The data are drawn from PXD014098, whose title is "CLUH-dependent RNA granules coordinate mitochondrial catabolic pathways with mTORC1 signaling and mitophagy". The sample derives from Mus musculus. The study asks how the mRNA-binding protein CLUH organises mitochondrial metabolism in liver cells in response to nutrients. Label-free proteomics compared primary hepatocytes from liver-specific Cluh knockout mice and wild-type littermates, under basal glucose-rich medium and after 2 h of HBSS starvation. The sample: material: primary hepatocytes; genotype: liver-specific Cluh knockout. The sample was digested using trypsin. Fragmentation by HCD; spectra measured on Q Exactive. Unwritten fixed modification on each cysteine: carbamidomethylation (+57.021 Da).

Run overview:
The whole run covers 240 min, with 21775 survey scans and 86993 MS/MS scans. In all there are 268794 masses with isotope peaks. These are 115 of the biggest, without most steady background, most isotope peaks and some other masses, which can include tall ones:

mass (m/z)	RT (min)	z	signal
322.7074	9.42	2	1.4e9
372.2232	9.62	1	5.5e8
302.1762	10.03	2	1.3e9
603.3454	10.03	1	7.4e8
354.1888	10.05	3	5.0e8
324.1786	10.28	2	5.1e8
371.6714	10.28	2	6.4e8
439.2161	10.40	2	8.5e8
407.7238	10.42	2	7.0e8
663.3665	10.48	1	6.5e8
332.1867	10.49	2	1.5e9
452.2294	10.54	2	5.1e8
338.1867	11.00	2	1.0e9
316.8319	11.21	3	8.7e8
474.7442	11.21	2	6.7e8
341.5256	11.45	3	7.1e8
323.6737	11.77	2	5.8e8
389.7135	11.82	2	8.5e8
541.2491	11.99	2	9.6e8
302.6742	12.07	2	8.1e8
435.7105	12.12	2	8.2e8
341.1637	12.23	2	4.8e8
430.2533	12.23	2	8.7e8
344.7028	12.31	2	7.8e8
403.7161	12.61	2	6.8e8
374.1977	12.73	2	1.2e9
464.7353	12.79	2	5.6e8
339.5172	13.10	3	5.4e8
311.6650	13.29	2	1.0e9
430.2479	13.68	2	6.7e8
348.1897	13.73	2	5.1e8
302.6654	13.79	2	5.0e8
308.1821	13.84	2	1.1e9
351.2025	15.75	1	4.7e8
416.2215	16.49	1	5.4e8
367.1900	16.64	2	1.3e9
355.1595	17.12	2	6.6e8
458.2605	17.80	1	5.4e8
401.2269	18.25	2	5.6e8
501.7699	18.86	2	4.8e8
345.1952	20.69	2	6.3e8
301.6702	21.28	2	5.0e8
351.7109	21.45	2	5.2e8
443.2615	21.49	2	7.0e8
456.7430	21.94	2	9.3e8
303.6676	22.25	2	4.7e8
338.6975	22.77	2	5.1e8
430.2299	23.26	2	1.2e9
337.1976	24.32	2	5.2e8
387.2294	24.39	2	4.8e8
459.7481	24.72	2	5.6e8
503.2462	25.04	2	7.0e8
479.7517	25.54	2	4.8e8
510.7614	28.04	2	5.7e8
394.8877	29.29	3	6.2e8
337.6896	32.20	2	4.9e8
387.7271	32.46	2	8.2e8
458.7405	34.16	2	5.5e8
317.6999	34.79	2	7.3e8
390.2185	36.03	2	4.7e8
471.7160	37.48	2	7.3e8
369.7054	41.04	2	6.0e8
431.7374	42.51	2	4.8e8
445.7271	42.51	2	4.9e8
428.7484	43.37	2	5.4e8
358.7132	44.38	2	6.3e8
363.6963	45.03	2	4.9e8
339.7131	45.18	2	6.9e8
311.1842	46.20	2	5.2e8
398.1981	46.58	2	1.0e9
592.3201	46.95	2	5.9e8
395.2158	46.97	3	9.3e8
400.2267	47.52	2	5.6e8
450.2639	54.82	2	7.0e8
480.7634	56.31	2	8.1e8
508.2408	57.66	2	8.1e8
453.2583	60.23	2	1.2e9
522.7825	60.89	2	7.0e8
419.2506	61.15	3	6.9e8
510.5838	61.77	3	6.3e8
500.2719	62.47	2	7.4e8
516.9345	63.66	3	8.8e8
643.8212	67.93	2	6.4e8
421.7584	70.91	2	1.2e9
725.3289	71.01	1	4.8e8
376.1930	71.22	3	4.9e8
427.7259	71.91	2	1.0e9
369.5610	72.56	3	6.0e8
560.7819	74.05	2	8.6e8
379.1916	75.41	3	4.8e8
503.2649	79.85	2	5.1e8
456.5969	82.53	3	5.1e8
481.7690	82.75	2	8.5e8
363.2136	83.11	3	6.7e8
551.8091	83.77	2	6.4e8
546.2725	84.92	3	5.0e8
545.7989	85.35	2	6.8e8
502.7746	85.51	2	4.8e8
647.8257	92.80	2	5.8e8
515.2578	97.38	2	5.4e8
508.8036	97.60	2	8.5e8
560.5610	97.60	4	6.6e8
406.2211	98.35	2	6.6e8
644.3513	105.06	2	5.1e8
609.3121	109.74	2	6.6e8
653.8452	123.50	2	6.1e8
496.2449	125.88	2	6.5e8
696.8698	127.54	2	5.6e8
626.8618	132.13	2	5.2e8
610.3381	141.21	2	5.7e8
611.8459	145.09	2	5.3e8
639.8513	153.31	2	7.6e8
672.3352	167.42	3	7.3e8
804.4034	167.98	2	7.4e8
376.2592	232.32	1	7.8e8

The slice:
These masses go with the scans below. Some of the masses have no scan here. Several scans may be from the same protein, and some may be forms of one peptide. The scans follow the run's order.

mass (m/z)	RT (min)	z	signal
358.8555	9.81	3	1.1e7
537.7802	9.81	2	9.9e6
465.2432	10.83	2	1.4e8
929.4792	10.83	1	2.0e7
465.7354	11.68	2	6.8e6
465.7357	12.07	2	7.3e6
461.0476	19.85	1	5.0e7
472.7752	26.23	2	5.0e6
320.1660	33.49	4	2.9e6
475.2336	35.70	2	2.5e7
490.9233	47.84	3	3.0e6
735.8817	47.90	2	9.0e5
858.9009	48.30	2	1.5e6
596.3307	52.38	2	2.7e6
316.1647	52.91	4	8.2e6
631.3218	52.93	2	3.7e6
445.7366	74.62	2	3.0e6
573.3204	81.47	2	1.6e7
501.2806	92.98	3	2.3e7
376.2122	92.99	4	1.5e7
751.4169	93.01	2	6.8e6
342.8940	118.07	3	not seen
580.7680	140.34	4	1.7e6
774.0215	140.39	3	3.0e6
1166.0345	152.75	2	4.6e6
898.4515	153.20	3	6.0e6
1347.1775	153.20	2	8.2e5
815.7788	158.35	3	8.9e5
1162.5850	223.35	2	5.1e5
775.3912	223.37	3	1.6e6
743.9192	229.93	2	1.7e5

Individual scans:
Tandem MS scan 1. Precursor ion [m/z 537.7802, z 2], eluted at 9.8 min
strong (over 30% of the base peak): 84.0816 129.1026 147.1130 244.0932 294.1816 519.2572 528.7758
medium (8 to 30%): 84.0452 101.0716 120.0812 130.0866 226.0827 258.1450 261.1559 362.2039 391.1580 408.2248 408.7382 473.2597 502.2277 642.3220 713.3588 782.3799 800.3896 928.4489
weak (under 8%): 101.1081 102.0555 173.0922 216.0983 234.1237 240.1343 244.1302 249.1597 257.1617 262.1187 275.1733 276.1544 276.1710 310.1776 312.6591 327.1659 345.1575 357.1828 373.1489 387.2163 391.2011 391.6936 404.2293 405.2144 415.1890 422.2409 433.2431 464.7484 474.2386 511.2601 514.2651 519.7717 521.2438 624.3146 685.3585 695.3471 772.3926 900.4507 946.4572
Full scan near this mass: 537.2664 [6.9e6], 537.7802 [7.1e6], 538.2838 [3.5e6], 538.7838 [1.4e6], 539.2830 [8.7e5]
Peptide matches:
#1 EERVQASQK 0.99
Source protein: 6-phosphogluconate dehydrogenase, decarboxylating (Pgd, Q9DCD0)
Assigned peaks: y1 (147.1130) | y2 (275.1733) | y3 (362.2039) | y4 (433.2431) | y7++ (408.7382) | y8++ (473.2597) | b4 (514.2651) | b5 (642.3220) | b6 (713.3588) | b6++ (357.1828) | b7 (800.3896) | b8 (928.4489) | y1-H2O (129.1026) | y1-NH3 (130.0866) | y2-H2O (257.1617) | y2-NH3 (258.1450) | y8-NH3++ (464.7484) | b5-H2O (624.3146) | b5-H2O++ (312.6591) | b6-H2O (695.3471) | b7-H2O (782.3799) | b7-H2O++ (391.6936) | a1 (102.0555) | a7 (772.3926) | a8 (900.4507) | parent-H2O++ (528.7758) | imm E-H2O (84.0452) | imm K-NH3 (84.0816) | imm Q (101.0716) | imm K (101.1081)

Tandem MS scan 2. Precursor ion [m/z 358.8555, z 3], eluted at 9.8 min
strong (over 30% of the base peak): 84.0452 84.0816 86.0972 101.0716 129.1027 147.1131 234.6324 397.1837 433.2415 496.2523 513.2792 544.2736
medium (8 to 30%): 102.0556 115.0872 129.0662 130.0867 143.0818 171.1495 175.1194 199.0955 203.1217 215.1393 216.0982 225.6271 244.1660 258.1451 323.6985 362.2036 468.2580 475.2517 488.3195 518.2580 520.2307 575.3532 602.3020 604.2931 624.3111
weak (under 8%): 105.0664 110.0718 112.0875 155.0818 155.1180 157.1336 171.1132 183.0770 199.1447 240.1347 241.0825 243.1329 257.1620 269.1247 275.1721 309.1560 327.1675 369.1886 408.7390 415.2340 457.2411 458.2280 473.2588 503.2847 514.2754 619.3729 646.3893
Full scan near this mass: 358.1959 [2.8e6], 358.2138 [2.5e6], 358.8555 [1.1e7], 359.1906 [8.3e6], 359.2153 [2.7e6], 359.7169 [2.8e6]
Same neutral mass as scan 1, in a different charge state and at about the same time. Shared peaks include scan 1's y1, y2, y3, y4, y7++ and y8++.
Peptide matches:
#1 EERVQASQK 0.99
Source protein: 6-phosphogluconate dehydrogenase, decarboxylating (Pgd, Q9DCD0)
Assigned peaks: y1 (147.1131) | y2 (275.1721) | y3 (362.2036) | y4 (433.2415) | y7++ (408.7390) | y8++ (473.2588) | y1-H2O (129.1027) | y1-NH3 (130.0867) | y2-H2O (257.1620) | y2-NH3 (258.1451) | y4-H2O (415.2340) | y5-NH3 (544.2736) | b2-H2O (241.0825) | b3-H2O (397.1837) | b3-H2O++ (199.0955) | b4-H2O (496.2523) | b5-H2O (624.3111) | a1 (102.0556) | internal ERVQ (513.2792) | imm E-H2O (84.0452) | imm K-NH3 (84.0816) | imm Q (101.0716) | imm R-NH3 (112.0875)

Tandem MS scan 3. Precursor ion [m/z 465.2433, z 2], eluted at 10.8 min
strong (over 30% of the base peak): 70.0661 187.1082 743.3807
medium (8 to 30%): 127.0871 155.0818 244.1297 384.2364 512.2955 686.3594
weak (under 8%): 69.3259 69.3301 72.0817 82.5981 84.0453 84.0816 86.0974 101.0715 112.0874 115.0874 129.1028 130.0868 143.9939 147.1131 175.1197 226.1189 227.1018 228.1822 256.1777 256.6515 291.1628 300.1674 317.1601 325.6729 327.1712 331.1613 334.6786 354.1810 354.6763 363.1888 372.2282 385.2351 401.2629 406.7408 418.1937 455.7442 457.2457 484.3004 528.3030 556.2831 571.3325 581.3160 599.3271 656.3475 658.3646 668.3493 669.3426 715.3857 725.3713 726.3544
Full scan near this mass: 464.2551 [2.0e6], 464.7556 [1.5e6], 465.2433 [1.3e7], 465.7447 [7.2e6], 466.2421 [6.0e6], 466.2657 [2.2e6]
Peptide matches:
#1 RVQQSSGPA 0.99
Source protein: Mitochondrial import inner membrane translocase subunit Tim10 (Timm10, P62073)
Assigned peaks: y2 (187.1082) | y3 (244.1297) | y4 (331.1613) | y5 (418.1937) | b2 (256.1777) | b3 (384.2364) | b4 (512.2955) | b4++ (256.6515) | b5 (599.3271) | b5++ (300.1674) | b6 (686.3594) | b7 (743.3807) | y3-H2O (226.1189) | b5-H2O (581.3160) | b5-H2O++ (291.1628) | b6-H2O (668.3493) | b6-H2O++ (334.6786) | b7-H2O (725.3713) | b7-NH3 (726.3544) | b7-H2O++ (363.1888) | a2 (228.1822) | a4 (484.3004) | a5 (571.3325) | a6 (658.3646) | a7 (715.3857) | internal GP-CO (127.0871) | internal GP (155.0818) | imm P (70.0661) | imm V (72.0817) | imm Q-NH3 (84.0453) | imm Q (101.0715) | imm R-NH3 (112.0874)

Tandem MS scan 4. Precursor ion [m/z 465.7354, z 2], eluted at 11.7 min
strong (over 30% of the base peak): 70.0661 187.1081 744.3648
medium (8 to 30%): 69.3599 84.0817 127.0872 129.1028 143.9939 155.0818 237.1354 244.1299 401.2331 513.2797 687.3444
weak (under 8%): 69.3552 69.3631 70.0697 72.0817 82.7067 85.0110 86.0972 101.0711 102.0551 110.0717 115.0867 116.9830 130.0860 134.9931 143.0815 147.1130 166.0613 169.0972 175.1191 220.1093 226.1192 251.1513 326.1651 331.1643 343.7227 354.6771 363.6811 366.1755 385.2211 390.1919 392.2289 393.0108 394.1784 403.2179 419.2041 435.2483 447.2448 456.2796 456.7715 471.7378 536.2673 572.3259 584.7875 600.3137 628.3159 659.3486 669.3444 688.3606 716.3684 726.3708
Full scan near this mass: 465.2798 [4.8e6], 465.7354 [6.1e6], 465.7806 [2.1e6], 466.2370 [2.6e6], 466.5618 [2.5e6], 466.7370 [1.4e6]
Against scan 3, the neutral mass is about 0.98 Da heavier. Recurring here: scan 3's y2, y3 and y4. Shifted by that mass: scan 3's b3 to 385.2211, b4 to 513.2797, b5 to 600.3137, b6 to 687.3444, b7 to 744.3648.
Peptide matches:
#1 RVQ[+0.9840]QSSGPA 0.90
Source protein: Mitochondrial import inner membrane translocase subunit Tim10 (Timm10, P62073)
Assigned peaks: y2 (187.1081) | y3 (244.1299) | y4 (331.1643) | b3 (385.2211) | b4 (513.2797) | b5 (600.3137) | b6 (687.3444) | b7 (744.3648) | y2-H2O (169.0972) | y3-H2O (226.1192) | b7-H2O++ (363.6811) | a6 (659.3486) | a7 (716.3684) | internal GP-CO (127.0872) | internal GP (155.0818) | imm P (70.0661) | imm V (72.0817) | imm Q (101.0711)

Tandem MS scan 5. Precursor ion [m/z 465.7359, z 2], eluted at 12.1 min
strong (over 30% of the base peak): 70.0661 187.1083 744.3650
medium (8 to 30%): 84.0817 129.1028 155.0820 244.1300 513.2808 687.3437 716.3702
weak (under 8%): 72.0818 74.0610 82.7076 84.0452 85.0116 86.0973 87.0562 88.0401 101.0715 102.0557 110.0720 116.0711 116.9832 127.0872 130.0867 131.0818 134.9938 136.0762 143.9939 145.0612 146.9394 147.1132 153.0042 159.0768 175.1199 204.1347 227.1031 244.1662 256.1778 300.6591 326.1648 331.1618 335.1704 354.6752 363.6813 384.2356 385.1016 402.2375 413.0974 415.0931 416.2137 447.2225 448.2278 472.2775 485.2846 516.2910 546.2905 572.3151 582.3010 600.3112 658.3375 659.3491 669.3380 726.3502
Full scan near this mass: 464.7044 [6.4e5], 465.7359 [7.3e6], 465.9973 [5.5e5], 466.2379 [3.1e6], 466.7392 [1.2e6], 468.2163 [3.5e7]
The same precursor as scan 4 and at about the same time. A modification may sit on another residue here, which would move the fragments between the two sites. Shared peaks include scan 4's b4, b5, b6, b7, y2, y3 and y4.
Peptide matches:
#1 RVQQ[+0.9840]SSGPA 0.95
Source protein: Mitochondrial import inner membrane translocase subunit Tim10 (Timm10, P62073)
Assigned peaks: y2 (187.1083) | y3 (244.1300) | y4 (331.1618) | b2 (256.1778) | b3 (384.2356) | b4 (513.2808) | b5 (600.3112) | b5++ (300.6591) | b6 (687.3437) | b7 (744.3650) | b5-H2O (582.3010) | b6-H2O (669.3380) | b6-H2O++ (335.1704) | b7-H2O (726.3502) | b7-H2O++ (363.6813) | a4 (485.2846) | a5 (572.3151) | a6 (659.3491) | a7 (716.3702) | internal GP-CO (127.0872) | internal SG (145.0612) | internal GP (155.0820) | imm P (70.0661) | imm V (72.0818) | imm Q-NH3 (84.0452) | imm Q (101.0715)

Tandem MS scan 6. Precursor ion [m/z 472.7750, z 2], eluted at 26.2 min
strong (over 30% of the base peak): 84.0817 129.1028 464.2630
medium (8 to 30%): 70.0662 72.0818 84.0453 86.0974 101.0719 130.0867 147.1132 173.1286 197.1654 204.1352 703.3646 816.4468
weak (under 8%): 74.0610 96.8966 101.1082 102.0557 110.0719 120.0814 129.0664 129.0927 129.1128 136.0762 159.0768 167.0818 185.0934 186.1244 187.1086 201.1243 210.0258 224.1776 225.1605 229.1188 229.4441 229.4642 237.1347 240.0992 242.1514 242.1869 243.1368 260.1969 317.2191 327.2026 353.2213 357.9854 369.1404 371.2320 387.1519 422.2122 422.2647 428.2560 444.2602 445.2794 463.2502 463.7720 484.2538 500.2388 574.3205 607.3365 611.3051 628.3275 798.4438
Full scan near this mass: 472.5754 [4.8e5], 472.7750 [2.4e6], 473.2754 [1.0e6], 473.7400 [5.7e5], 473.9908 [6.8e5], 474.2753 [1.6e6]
Peptide matches:
#1 KLEEGQLK 0.60
Assigned peaks: y1 (147.1132) | y2 (260.1969) | y4 (445.2794) | y5 (574.3205) | y6 (703.3646) | y7 (816.4468) | b2 (242.1869) | b3 (371.2320) | b7 (798.4438) | y1-H2O (129.1028) | y1-NH3 (130.0867) | y4-NH3 (428.2560) | b2-H2O (224.1776) | b2-NH3 (225.1605) | b3-H2O (353.2213) | a1 (101.1082) | parent-H2O++ (463.7720) | parent-NH3++ (464.2630) | imm E-H2O (84.0453) | imm K-NH3 (84.0817) | imm L/I (86.0974) | imm Q (101.0719) | imm E (102.0557)

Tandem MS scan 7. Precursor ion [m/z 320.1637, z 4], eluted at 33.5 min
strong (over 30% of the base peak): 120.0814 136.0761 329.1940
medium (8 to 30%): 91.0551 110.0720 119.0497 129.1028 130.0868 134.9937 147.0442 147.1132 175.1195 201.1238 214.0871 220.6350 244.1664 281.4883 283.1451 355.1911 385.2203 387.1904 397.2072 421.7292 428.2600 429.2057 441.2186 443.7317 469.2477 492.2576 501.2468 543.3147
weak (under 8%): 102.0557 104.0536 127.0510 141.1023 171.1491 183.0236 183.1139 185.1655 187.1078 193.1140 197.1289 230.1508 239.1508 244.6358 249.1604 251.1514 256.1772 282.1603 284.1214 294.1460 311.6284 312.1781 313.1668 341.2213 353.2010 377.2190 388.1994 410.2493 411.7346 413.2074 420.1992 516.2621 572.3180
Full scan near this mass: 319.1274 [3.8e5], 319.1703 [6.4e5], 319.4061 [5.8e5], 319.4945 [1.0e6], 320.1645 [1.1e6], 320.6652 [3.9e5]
Peptide matches:
#1 YLDIHERM[+15.9949]GK 0.90
Source protein: Mitochondrial import inner membrane translocase subunit Tim10 (Timm10, P62073)
Assigned peaks: y1 (147.1132) | y6++ (387.1904) | y7++ (443.7317) | y8++ (501.2468) | y1-H2O (129.1028) | y1-NH3 (130.0868) | y2-NH3 (187.1078) | y5-CH4SO (572.3180) | y6-CH4SO++ (355.1911) | y7-CH4SO++ (411.7346) | y8-CH4SO++ (469.2477) | a2 (249.1604) | imm E (102.0557) | imm M (104.0536) | imm H (110.0720) | imm Y (136.0761)

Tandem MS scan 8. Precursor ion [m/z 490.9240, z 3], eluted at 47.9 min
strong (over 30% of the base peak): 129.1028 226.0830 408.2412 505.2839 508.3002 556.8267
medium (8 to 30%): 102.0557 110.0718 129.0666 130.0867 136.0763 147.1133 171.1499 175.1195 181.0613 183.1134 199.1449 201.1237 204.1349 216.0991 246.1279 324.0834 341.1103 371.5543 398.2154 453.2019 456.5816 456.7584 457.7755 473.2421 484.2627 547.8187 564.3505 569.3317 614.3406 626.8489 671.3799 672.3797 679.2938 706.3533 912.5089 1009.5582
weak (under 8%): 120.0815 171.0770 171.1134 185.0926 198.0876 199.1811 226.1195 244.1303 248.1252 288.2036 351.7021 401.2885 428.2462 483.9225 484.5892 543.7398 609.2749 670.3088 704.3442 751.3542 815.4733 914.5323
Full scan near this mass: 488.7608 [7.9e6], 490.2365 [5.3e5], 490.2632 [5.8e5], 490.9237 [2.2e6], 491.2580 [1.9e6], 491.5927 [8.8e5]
Peptide matches:
#1 ENDPTVLRSPSAGK 0.99
Source protein: Acetyl-CoA carboxylase 2 (Acacb, E9Q4Z2)
Assigned peaks: y1 (147.1133) | y2 (204.1349) | y7++ (351.7021) | y8 (815.4733) | y8++ (408.2412) | y9++ (457.7755) | y10++ (508.3002) | y11++ (556.8267) | y11+++ (371.5543) | y12++ (614.3406) | y1-H2O (129.1028) | y1-NH3 (130.0867) | y11-H2O++ (547.8187) | b2-H2O (226.0830) | b3-H2O (341.1103) | a1 (102.0557) | a2 (216.0991)

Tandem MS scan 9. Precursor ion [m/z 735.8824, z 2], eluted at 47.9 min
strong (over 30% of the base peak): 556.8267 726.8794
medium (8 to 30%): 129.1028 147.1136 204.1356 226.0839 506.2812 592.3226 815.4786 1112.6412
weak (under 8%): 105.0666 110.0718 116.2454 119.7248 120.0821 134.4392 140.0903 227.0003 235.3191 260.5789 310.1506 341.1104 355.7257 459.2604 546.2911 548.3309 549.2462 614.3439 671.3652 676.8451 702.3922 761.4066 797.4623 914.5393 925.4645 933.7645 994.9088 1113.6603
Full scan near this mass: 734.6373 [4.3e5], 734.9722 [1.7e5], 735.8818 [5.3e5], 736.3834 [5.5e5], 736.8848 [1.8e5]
Same neutral mass as scan 8, at another charge and at about the same time. Recurring here: that scan's y1, y2, y8, y11++ and y12++.
Peptide matches:
#1 ENDPTVLRSPSAGK 0.99
Source protein: Acetyl-CoA carboxylase 2 (Acacb, E9Q4Z2)
Assigned peaks: y1 (147.1136) | y2 (204.1356) | y5 (459.2604) | y6 (546.2911) | y7 (702.3922) | y8 (815.4786) | y9 (914.5393) | y11 (1112.6412) | y11++ (556.8267) | y12++ (614.3439) | y13++ (671.3652) | b8 (925.4645) | y1-H2O (129.1028) | y8-H2O (797.4623) | b2-H2O (226.0839) | b3-H2O (341.1104) | parent-H2O++ (726.8794)

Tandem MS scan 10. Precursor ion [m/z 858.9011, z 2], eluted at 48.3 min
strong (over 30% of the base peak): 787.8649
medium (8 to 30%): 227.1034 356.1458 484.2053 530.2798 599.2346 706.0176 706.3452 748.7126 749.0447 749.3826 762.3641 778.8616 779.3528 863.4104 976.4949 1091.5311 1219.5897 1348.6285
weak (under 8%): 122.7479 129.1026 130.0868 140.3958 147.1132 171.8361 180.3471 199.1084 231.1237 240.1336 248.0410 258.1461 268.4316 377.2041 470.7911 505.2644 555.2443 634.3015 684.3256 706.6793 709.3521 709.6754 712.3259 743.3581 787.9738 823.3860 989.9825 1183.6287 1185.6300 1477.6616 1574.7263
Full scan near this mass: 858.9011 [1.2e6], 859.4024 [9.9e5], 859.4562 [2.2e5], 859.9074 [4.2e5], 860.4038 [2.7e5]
Peptide matches:
#1 AAPEEQDLTQEQTEK 0.99
Source protein: FAS-associated factor 2 (Faf2, Q3TDN2)
Assigned peaks: y1 (147.1132) | y3 (377.2041) | y4 (505.2644) | y5 (634.3015) | y6 (762.3641) | y7 (863.4104) | y8 (976.4949) | y9 (1091.5311) | y10 (1219.5897) | y11 (1348.6285) | y12 (1477.6616) | y13 (1574.7263) | y13++ (787.8649) | y14++ (823.3860) | b3 (240.1336) | y1-H2O (129.1026) | y1-NH3 (130.0868) | y2-H2O (258.1461) | y13-H2O++ (778.8616) | y13-NH3++ (779.3528) | internal PE-CO (199.1084) | internal PE (227.1034) | internal PEE (356.1458) | internal PEEQ (484.2053) | internal PEEQD (599.2346)

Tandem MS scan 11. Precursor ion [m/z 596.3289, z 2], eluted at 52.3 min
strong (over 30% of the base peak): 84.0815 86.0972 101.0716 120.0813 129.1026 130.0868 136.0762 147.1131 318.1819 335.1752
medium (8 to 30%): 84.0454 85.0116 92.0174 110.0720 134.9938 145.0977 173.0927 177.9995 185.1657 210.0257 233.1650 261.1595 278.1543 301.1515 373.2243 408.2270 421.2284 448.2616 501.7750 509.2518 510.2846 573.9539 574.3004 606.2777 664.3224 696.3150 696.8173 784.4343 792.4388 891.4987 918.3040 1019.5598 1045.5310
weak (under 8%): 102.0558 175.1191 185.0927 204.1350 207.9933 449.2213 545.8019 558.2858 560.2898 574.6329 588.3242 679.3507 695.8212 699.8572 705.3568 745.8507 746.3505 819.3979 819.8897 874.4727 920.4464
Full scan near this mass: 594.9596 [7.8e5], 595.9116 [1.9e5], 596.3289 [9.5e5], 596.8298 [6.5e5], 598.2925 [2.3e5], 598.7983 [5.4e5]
Peptide matches:
#1 TAQVIRDFNK 0.99
Source protein: Acetyl-CoA carboxylase 2 (Acacb, E9Q4Z2)
Assigned peaks: y1 (147.1131) | y2 (261.1595) | y3 (408.2270) | y5 (679.3507) | y6 (792.4388) | y7 (891.4987) | y8 (1019.5598) | y8++ (510.2846) | y9++ (545.8019) | b2 (173.0927) | b3 (301.1515) | b7 (784.4343) | b9 (1045.5310) | y1-H2O (129.1026) | y1-NH3 (130.0868) | y7-NH3 (874.4727) | y8-NH3++ (501.7750) | a2 (145.0977) | imm Q-NH3 (84.0454) | imm K-NH3 (84.0815) | imm L/I (86.0972) | imm Q (101.0716) | imm F (120.0813)

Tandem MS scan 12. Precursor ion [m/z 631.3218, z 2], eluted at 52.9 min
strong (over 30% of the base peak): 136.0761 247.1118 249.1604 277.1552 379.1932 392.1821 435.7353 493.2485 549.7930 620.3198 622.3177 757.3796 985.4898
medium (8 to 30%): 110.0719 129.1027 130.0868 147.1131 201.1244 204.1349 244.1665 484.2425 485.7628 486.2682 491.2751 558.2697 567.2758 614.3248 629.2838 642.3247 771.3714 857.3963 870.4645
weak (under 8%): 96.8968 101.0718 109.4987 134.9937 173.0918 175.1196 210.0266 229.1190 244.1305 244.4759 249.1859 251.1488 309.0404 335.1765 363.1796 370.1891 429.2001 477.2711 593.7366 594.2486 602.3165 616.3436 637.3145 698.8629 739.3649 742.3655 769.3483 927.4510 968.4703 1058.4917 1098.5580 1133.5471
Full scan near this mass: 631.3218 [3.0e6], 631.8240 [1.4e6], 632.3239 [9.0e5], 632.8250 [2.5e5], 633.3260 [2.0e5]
Relative to scan 7, this peptide measures about 16.00 Da lighter. Recurring here: scan 7's y1. Shifted by that mass, divided by the ion's charge: scan 7's y6++ to 379.1932, y7++ to 435.7353, y8++ to 493.2485.
Peptide matches:
#1 YLDIHERMGK 0.99
Source protein: Mitochondrial import inner membrane translocase subunit Tim10 (Timm10, P62073)
Assigned peaks: y1 (147.1131) | y2 (204.1349) | y3 (335.1765) | y4 (491.2751) | y5 (620.3198) | y6 (757.3796) | y6++ (379.1932) | y7 (870.4645) | y7++ (435.7353) | y8 (985.4898) | y8++ (493.2485) | y9++ (549.7930) | b2 (277.1552) | b3 (392.1821) | b5 (642.3247) | b6 (771.3714) | b9++ (558.2697) | y1-H2O (129.1027) | y1-NH3 (130.0868) | y6-H2O (739.3649) | y6-H2O++ (370.1891) | y8-NH3 (968.4703) | y8-H2O++ (484.2425) | a2 (249.1604) | parent-H2O++ (622.3177) | internal LD-CO (201.1244) | internal LD (229.1190) | internal IH (251.1488) | imm H (110.0719) | imm Y (136.0761)

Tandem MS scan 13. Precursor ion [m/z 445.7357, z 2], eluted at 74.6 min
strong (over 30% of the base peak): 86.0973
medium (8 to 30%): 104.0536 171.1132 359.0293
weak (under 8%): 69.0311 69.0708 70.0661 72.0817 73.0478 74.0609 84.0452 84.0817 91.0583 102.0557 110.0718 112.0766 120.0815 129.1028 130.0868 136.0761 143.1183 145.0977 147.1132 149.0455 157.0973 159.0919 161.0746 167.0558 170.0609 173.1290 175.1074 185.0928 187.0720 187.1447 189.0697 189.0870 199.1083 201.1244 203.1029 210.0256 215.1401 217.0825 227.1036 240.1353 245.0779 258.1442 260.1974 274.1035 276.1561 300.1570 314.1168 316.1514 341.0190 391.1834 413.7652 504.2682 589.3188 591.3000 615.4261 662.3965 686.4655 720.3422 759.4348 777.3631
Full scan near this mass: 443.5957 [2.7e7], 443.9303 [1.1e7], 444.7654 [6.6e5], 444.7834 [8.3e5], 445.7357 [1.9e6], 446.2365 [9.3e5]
Peptide matches:
#1 MGLAEEIK 0.75
Source protein: Acetyl-CoA carboxylase 2 (Acacb, E9Q4Z2), if the peptide is right
Assigned peaks: y1 (147.1132) | y2 (260.1974) | y5 (589.3188) | b2 (189.0697) | y1-H2O (129.1028) | y1-NH3 (130.0868) | a2 (161.0746) | internal GL-CO (143.1183) | internal GL (171.1132) | imm E-H2O (84.0452) | imm K-NH3 (84.0817) | imm L/I (86.0973) | imm E (102.0557) | imm M (104.0536)

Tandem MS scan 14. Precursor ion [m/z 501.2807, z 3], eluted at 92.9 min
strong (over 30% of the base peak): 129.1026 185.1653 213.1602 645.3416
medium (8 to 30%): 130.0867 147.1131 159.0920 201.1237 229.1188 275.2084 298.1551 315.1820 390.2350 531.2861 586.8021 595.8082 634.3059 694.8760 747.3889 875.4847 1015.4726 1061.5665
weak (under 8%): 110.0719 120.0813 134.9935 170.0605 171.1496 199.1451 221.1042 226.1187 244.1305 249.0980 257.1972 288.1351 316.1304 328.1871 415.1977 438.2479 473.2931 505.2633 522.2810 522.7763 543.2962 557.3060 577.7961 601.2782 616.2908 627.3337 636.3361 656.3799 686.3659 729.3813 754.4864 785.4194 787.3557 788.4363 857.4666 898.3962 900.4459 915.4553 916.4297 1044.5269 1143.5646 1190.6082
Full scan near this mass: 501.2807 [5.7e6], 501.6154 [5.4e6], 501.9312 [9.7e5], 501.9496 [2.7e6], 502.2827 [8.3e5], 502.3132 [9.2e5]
Peptide matches:
#1 LVVEWKLEDDKK 0.99
Source protein: NPC intracellular cholesterol transporter 2 (Npc2, Q9Z0J0)
Assigned peaks: y1 (147.1131) | y2 (275.2084) | y3 (390.2350) | y4 (505.2633) | y5 (634.3059) | y6 (747.3889) | y7 (875.4847) | y7++ (438.2479) | y8 (1061.5665) | y8++ (531.2861) | y9 (1190.6082) | y9++ (595.8082) | y10++ (645.3416) | y11++ (694.8760) | b2 (213.1602) | y1-H2O (129.1026) | y1-NH3 (130.0867) | y2-H2O (257.1972) | y4-H2O++ (244.1305) | y5-H2O (616.2908) | y6-H2O (729.3813) | y7-H2O (857.4666) | y8-H2O++ (522.2810) | y8-NH3++ (522.7763) | y9-H2O++ (586.8021) | y10-H2O++ (636.3361) | y11-NH3++ (686.3659) | a2 (185.1653) | internal VV-CO (171.1496) | internal VV (199.1451) | internal VE-CO (201.1237) | internal VE (229.1188) | internal EW-CO (288.1351) | internal WK (315.1820) | internal EW (316.1304) | internal VVE (328.1871) | internal VEW (415.1977) | internal VEWK (543.2962) | internal EWKL (557.3060) | imm W (159.0920)

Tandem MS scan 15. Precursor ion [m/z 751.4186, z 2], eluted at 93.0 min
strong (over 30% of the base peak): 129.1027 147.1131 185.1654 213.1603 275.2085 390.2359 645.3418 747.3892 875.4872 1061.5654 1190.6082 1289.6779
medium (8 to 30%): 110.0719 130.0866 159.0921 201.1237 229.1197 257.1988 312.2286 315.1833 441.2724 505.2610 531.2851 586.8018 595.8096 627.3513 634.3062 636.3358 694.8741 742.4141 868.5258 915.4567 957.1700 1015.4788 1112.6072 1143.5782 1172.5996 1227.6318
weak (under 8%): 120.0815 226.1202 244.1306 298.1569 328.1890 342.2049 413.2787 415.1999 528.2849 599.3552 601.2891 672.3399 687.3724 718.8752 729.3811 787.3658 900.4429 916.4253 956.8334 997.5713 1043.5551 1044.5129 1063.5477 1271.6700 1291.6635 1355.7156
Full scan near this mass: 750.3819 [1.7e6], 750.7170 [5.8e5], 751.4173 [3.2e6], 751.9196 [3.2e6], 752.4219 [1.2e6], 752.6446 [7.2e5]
Same neutral mass as scan 14, in a different charge state and at about the same time. Recurring here: that scan's y6, y7, y8, y8++, y9, y9++, y10++ and y11++.
Peptide matches:
#1 LVVEWKLEDDKK 0.99
Source protein: NPC intracellular cholesterol transporter 2 (Npc2, Q9Z0J0)
Assigned peaks: y1 (147.1131) | y2 (275.2085) | y3 (390.2359) | y4 (505.2610) | y5 (634.3062) | y6 (747.3892) | y7 (875.4872) | y8 (1061.5654) | y8++ (531.2851) | y9 (1190.6082) | y9++ (595.8096) | y10 (1289.6779) | y10++ (645.3418) | y11++ (694.8741) | b2 (213.1603) | b3 (312.2286) | b4 (441.2724) | b5 (627.3513) | b7 (868.5258) | b8 (997.5713) | b9 (1112.6072) | b10 (1227.6318) | b11 (1355.7156) | y1-H2O (129.1027) | y1-NH3 (130.0866) | y2-H2O (257.1988) | y6-H2O (729.3811) | y8-H2O (1043.5551) | y9-H2O (1172.5996) | y9-H2O++ (586.8018) | y10-H2O (1271.6700) | y10-H2O++ (636.3358) | a2 (185.1654) | a4 (413.2787) | a5 (599.3552) | parent-H2O++ (742.4141) | internal VE-CO (201.1237) | internal VE (229.1197) | internal DK (244.1306) | internal WK (315.1833) | internal VVE (328.1890) | internal VEW (415.1999) | imm W (159.0921)

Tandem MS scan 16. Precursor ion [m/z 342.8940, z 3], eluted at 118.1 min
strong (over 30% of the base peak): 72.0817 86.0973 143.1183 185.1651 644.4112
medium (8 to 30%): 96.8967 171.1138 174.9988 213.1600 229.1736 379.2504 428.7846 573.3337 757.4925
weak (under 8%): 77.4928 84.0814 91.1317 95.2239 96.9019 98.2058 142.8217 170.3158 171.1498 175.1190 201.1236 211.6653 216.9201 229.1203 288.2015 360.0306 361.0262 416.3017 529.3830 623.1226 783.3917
Peptide matches:
#1 AVVLDLLRK 0.98
Source protein: Acetyl-CoA carboxylase 2 (Acacb, E9Q4Z2)
Assigned peaks: y3 (416.3017) | y4 (529.3830) | y5 (644.4112) | y6 (757.4925) | y6++ (379.2504) | y7++ (428.7846) | b2 (171.1138) | a2 (143.1183) | internal VL-CO (185.1651) | internal LD-CO (201.1236) | internal VL (213.1600) | internal LD (229.1203) | imm V (72.0817) | imm K-NH3 (84.0814) | imm L/I (86.0973)

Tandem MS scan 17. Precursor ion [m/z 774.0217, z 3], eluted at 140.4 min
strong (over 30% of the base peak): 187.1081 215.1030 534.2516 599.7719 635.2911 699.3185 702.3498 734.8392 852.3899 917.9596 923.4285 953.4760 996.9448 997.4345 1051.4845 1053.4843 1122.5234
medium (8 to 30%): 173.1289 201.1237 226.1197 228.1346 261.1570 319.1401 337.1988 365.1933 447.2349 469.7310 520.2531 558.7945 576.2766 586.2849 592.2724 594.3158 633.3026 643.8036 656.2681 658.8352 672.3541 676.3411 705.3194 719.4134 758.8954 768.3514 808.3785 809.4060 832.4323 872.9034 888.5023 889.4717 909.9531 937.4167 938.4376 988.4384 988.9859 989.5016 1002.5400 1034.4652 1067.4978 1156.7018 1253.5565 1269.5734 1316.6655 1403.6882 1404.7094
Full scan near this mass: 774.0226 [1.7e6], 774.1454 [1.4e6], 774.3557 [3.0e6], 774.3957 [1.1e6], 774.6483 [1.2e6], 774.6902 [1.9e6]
Peptide matches:
#1 DVLGMRHEEMAQAFEEWNK 0.99
Source protein: 6-phosphogluconate dehydrogenase, decarboxylating (Pgd, Q9DCD0)
Assigned peaks: y2 (261.1570) | y3 (447.2349) | y4 (576.2766) | y5 (705.3194) | y6 (852.3899) | y7 (923.4285) | y8 (1051.4845) | y9 (1122.5234) | y10 (1253.5565) | y16++ (996.9448) | y17++ (1053.4843) | b2 (215.1030) | b6 (672.3541) | b7 (809.4060) | b8++ (469.7310) | b9 (1067.4978) | b9++ (534.2516) | b10++ (599.7719) | b11 (1269.5734) | b11++ (635.2911) | b12++ (699.3185) | b13++ (734.8392) | b14++ (808.3785) | b15++ (872.9034) | b16++ (937.4167) | y8-NH3 (1034.4652) | y16-NH3++ (988.4384) | a2 (187.1081) | parent-NH3+++ (768.3514)

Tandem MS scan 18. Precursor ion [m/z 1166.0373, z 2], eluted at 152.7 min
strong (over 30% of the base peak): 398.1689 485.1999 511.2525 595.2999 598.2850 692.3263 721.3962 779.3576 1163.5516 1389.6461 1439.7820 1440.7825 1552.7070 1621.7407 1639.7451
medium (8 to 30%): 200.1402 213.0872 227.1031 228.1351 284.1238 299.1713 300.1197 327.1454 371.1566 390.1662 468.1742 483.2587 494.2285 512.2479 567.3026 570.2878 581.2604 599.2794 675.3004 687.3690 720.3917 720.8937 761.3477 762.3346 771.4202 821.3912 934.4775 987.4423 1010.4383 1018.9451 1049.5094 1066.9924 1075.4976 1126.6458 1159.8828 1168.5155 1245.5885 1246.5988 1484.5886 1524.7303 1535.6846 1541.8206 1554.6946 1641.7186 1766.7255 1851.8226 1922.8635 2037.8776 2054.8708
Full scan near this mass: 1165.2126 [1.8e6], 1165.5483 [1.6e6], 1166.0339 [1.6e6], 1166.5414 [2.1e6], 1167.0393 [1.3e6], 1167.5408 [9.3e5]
Peptide matches: no reliable match

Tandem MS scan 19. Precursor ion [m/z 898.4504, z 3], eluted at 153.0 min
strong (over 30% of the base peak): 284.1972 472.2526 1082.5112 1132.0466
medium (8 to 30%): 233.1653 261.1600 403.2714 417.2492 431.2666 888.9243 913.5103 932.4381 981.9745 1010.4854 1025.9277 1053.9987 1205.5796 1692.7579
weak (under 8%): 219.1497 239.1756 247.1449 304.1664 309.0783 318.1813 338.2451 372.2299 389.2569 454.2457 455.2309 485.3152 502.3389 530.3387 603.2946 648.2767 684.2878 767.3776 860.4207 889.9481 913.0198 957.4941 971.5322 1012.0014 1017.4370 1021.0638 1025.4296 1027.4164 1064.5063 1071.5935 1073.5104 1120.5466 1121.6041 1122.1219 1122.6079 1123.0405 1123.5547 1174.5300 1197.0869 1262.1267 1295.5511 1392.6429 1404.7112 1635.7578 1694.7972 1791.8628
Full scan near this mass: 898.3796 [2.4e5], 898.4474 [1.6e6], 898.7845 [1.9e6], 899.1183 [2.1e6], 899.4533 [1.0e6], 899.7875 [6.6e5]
Peptide matches:
#1 GILFVGSGVSGGEEGARYGPSLMPGGNK 0.99
Source protein: 6-phosphogluconate dehydrogenase, decarboxylating (Pgd, Q9DCD0)
Assigned peaks: y2 (261.1600) | y3 (318.1813) | y5 (472.2526) | y6 (603.2946) | y10 (957.4941) | y11 (1120.5466) | y14 (1404.7112) | y15++ (767.3776) | y17++ (860.4207) | y18++ (888.9243) | y19++ (932.4381) | y20++ (981.9745) | y21++ (1010.4854) | y22++ (1053.9987) | y23++ (1082.5112) | y24++ (1132.0466) | y25++ (1205.5796) | y26++ (1262.1267) | b3 (284.1972) | b4 (431.2666) | b5 (530.3387) | y5-NH3 (455.2309) | y23-H2O++ (1073.5104) | y24-H2O++ (1123.0405) | a4 (403.2714) | a5 (502.3389) | internal FV-CO (219.1497) | internal FV (247.1449) | internal FVG (304.1664) | internal LFVG (417.2492)

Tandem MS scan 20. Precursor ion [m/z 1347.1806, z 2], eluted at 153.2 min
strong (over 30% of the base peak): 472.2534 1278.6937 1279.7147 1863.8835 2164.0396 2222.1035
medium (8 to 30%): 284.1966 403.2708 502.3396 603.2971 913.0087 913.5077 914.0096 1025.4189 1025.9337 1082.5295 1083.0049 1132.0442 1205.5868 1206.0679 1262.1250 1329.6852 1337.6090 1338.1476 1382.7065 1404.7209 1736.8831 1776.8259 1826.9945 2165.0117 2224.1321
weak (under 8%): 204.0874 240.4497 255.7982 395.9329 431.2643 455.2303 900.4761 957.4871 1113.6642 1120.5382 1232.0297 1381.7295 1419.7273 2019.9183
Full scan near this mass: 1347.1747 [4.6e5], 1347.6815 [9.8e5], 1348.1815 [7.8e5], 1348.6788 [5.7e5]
Same neutral mass as scan 19, in a different charge state and at about the same time. The peaks in common include that scan's y6, y10, y11, y14, y23++, y24++, y25++ and y26++.
Peptide matches:
#1 GILFVGSGVSGGEEGARYGPSLMPGGNK 0.90
Source protein: 6-phosphogluconate dehydrogenase, decarboxylating (Pgd, Q9DCD0)
Assigned peaks: y5 (472.2534) | y6 (603.2971) | y9 (900.4761) | y10 (957.4871) | y11 (1120.5382) | y14 (1404.7209) | y18 (1776.8259) | y19 (1863.8835) | y21 (2019.9183) | y23 (2164.0396) | y23++ (1082.5295) | y24++ (1132.0442) | y25++ (1205.5868) | y26++ (1262.1250) | b3 (284.1966) | b4 (431.2643) | b18 (1736.8831) | b23 (2222.1035) | y5-NH3 (455.2303) | y13-H2O (1329.6852) | a4 (403.2708) | parent-H2O++ (1338.1476)

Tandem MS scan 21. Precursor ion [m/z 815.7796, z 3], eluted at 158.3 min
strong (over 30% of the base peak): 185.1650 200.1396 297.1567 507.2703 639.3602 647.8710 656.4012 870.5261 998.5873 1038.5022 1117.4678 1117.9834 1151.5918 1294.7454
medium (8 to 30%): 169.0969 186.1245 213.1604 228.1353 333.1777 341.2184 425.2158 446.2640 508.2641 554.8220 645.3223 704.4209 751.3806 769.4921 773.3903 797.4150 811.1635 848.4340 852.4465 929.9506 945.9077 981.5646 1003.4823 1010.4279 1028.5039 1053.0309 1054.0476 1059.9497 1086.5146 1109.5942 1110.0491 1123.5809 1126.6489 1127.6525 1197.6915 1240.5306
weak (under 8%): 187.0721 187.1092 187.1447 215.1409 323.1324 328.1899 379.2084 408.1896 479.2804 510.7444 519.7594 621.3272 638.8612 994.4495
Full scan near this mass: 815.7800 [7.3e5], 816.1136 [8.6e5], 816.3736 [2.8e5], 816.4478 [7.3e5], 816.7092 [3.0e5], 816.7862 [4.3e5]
Peptide matches:
#1 VHAAQPFTGELPAQQTLPILGEK 0.99
Source protein: Acetyl-CoA carboxylase 2 (Acacb, E9Q4Z2)
Assigned peaks: y3 (333.1777) | y4 (446.2640) | y6 (656.4012) | y7 (769.4921) | y8 (870.5261) | y9 (998.5873) | y10 (1126.6489) | y11 (1197.6915) | y12 (1294.7454) | y12++ (647.8710) | y13++ (704.4209) | b4 (379.2084) | b5 (507.2703) | b7 (751.3806) | b8 (852.4465) | b10 (1038.5022) | b10++ (519.7594) | b11 (1151.5918) | y6-NH3 (639.3602) | y9-NH3 (981.5646) | y10-H2O++ (554.8220) | y12-H2O++ (638.8612) | b10-H2O++ (510.7444) | internal PA (169.0969) | internal GE (187.0721) | internal TL-CO (187.1447) | internal TL (215.1409) | internal AQP (297.1567) | internal PAQQ (425.2158) | y10 M+1 (1127.6525)

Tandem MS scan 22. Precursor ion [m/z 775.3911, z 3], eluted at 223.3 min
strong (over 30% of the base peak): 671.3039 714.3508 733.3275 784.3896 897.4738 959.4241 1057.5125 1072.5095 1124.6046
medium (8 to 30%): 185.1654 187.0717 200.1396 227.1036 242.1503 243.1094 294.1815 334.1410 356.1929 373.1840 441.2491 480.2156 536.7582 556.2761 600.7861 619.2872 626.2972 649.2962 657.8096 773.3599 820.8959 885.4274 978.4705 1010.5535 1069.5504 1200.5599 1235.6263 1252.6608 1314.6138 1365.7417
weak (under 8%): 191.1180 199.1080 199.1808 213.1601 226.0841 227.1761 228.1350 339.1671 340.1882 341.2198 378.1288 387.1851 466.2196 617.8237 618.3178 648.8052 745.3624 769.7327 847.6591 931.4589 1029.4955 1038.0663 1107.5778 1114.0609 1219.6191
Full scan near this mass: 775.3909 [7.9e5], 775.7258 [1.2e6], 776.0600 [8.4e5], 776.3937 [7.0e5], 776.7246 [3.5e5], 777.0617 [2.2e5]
Peptide matches:
#1 DAFERNPELQNLLLDDFFK 0.99
Source protein: 6-phosphogluconate dehydrogenase, decarboxylating (Pgd, Q9DCD0)
Assigned peaks: y2 (294.1815) | y3 (441.2491) | y4 (556.2761) | y5 (671.3039) | y6 (784.3896) | y7 (897.4738) | y8 (1010.5535) | y9 (1124.6046) | y10 (1252.6608) | y11 (1365.7417) | y17++ (1069.5504) | b2 (187.0717) | b3 (334.1410) | b5 (619.2872) | b6 (733.3275) | b8 (959.4241) | b8++ (480.2156) | b9 (1072.5095) | b9++ (536.7582) | b10 (1200.5599) | b10++ (600.7861) | b11 (1314.6138) | b11++ (657.8096) | b12++ (714.3508) | y9-NH3 (1107.5778) | y10-NH3 (1235.6263) | y10-H2O++ (617.8237) | y10-NH3++ (618.3178) | b11-H2O++ (648.8052) | b11-NH3++ (649.2962) | internal PE-CO (199.1080) | internal LL-CO (199.1808) | internal NL-CO (200.1396) | internal PE (227.1036) | internal LL (227.1761) | internal NL (228.1350) | internal LQ (242.1503) | internal QN (243.1094) | internal PEL (340.1882) | internal NLL (341.2198) | internal LQN (356.1929) | internal DDF (378.1288)

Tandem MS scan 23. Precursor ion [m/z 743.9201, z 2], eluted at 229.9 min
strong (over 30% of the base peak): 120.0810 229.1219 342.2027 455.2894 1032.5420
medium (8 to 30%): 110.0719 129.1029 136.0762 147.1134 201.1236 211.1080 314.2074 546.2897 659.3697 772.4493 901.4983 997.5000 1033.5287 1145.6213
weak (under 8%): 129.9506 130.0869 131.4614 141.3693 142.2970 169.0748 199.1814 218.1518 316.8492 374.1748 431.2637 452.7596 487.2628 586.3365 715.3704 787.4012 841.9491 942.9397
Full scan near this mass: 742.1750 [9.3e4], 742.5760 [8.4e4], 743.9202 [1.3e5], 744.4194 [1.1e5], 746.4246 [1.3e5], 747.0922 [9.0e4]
Peptide matches:
#1 DLINKMLTINPSK 0.90
Source protein: Calcium/calmodulin-dependent protein kinase type II subunit alpha (Camk2a, P11798)
Assigned peaks: y1 (147.1134) | y6 (659.3697) | y7 (772.4493) | y10 (1145.6213) | b2 (229.1219) | b3 (342.2027) | b6 (715.3704) | y1-H2O (129.1029) | y1-NH3 (130.0869) | b2-H2O (211.1080) | a2 (201.1236) | a3 (314.2074)

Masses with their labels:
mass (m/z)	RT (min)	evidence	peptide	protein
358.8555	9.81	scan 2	EERVQASQK	Pgd
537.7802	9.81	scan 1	EERVQASQK	Pgd
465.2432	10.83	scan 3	RVQQSSGPA	Timm10
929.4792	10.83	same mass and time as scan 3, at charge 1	RVQQSSGPA	Timm10
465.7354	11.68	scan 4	RVQ[+0.9840]QSSGPA	Timm10
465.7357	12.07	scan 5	RVQQ[+0.9840]SSGPA	Timm10
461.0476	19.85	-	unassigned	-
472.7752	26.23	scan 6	KLEEGQLK (uncertain)	-
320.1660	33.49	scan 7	YLDIHERM[+15.9949]GK	Timm10
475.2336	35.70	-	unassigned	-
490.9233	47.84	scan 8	ENDPTVLRSPSAGK	Acacb
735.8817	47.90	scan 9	ENDPTVLRSPSAGK	Acacb
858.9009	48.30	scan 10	AAPEEQDLTQEQTEK	Faf2
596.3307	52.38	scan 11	TAQVIRDFNK	Acacb
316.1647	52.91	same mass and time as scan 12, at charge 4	YLDIHERMGK	Timm10
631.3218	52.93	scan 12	YLDIHERMGK	Timm10
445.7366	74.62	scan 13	MGLAEEIK (uncertain)	Acacb, if the peptide is right
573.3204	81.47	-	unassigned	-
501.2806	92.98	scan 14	LVVEWKLEDDKK	Npc2
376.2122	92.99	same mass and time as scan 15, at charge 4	LVVEWKLEDDKK	Npc2
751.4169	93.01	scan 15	LVVEWKLEDDKK	Npc2
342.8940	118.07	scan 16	AVVLDLLRK	Acacb
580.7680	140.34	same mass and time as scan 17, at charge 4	DVLGMRHEEMAQAFEEWNK	Pgd
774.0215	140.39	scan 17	DVLGMRHEEMAQAFEEWNK	Pgd
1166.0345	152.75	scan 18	unassigned	-
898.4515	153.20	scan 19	GILFVGSGVSGGEEGARYGPSLMPGGNK	Pgd
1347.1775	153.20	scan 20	GILFVGSGVSGGEEGARYGPSLMPGGNK	Pgd
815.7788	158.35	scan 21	VHAAQPFTGELPAQQTLPILGEK	Acacb
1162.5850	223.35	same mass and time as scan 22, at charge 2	DAFERNPELQNLLLDDFFK	Pgd
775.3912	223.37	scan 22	DAFERNPELQNLLLDDFFK	Pgd
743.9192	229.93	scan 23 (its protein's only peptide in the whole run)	DLINKMLTINPSK	Camk2a (rests on one peptide)

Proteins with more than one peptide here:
- Scans 1, 2, 17, 19, 20 and 22: 4 peptides of 6-phosphogluconate dehydrogenase, decarboxylating (Pgd, Q9DCD0). These scans cover residues 120-147, 207-225, 295-303 and 378-396 of its 483 residues.
- Scans 3, 4, 5, 7 and 12: 2 peptides of Mitochondrial import inner membrane translocase subunit Tim10 (Timm10, P62073). These scans cover residues 58-67 and 82-90 of its 90 residues.
- Scans 8, 9, 11, 16 and 21: 4 peptides of Acetyl-CoA carboxylase 2 (Acacb, E9Q4Z2). These scans cover residues 881-894, 959-981, 1118-1126 and 2127-2136 of its 2448 residues. Scan 13 may belong here too.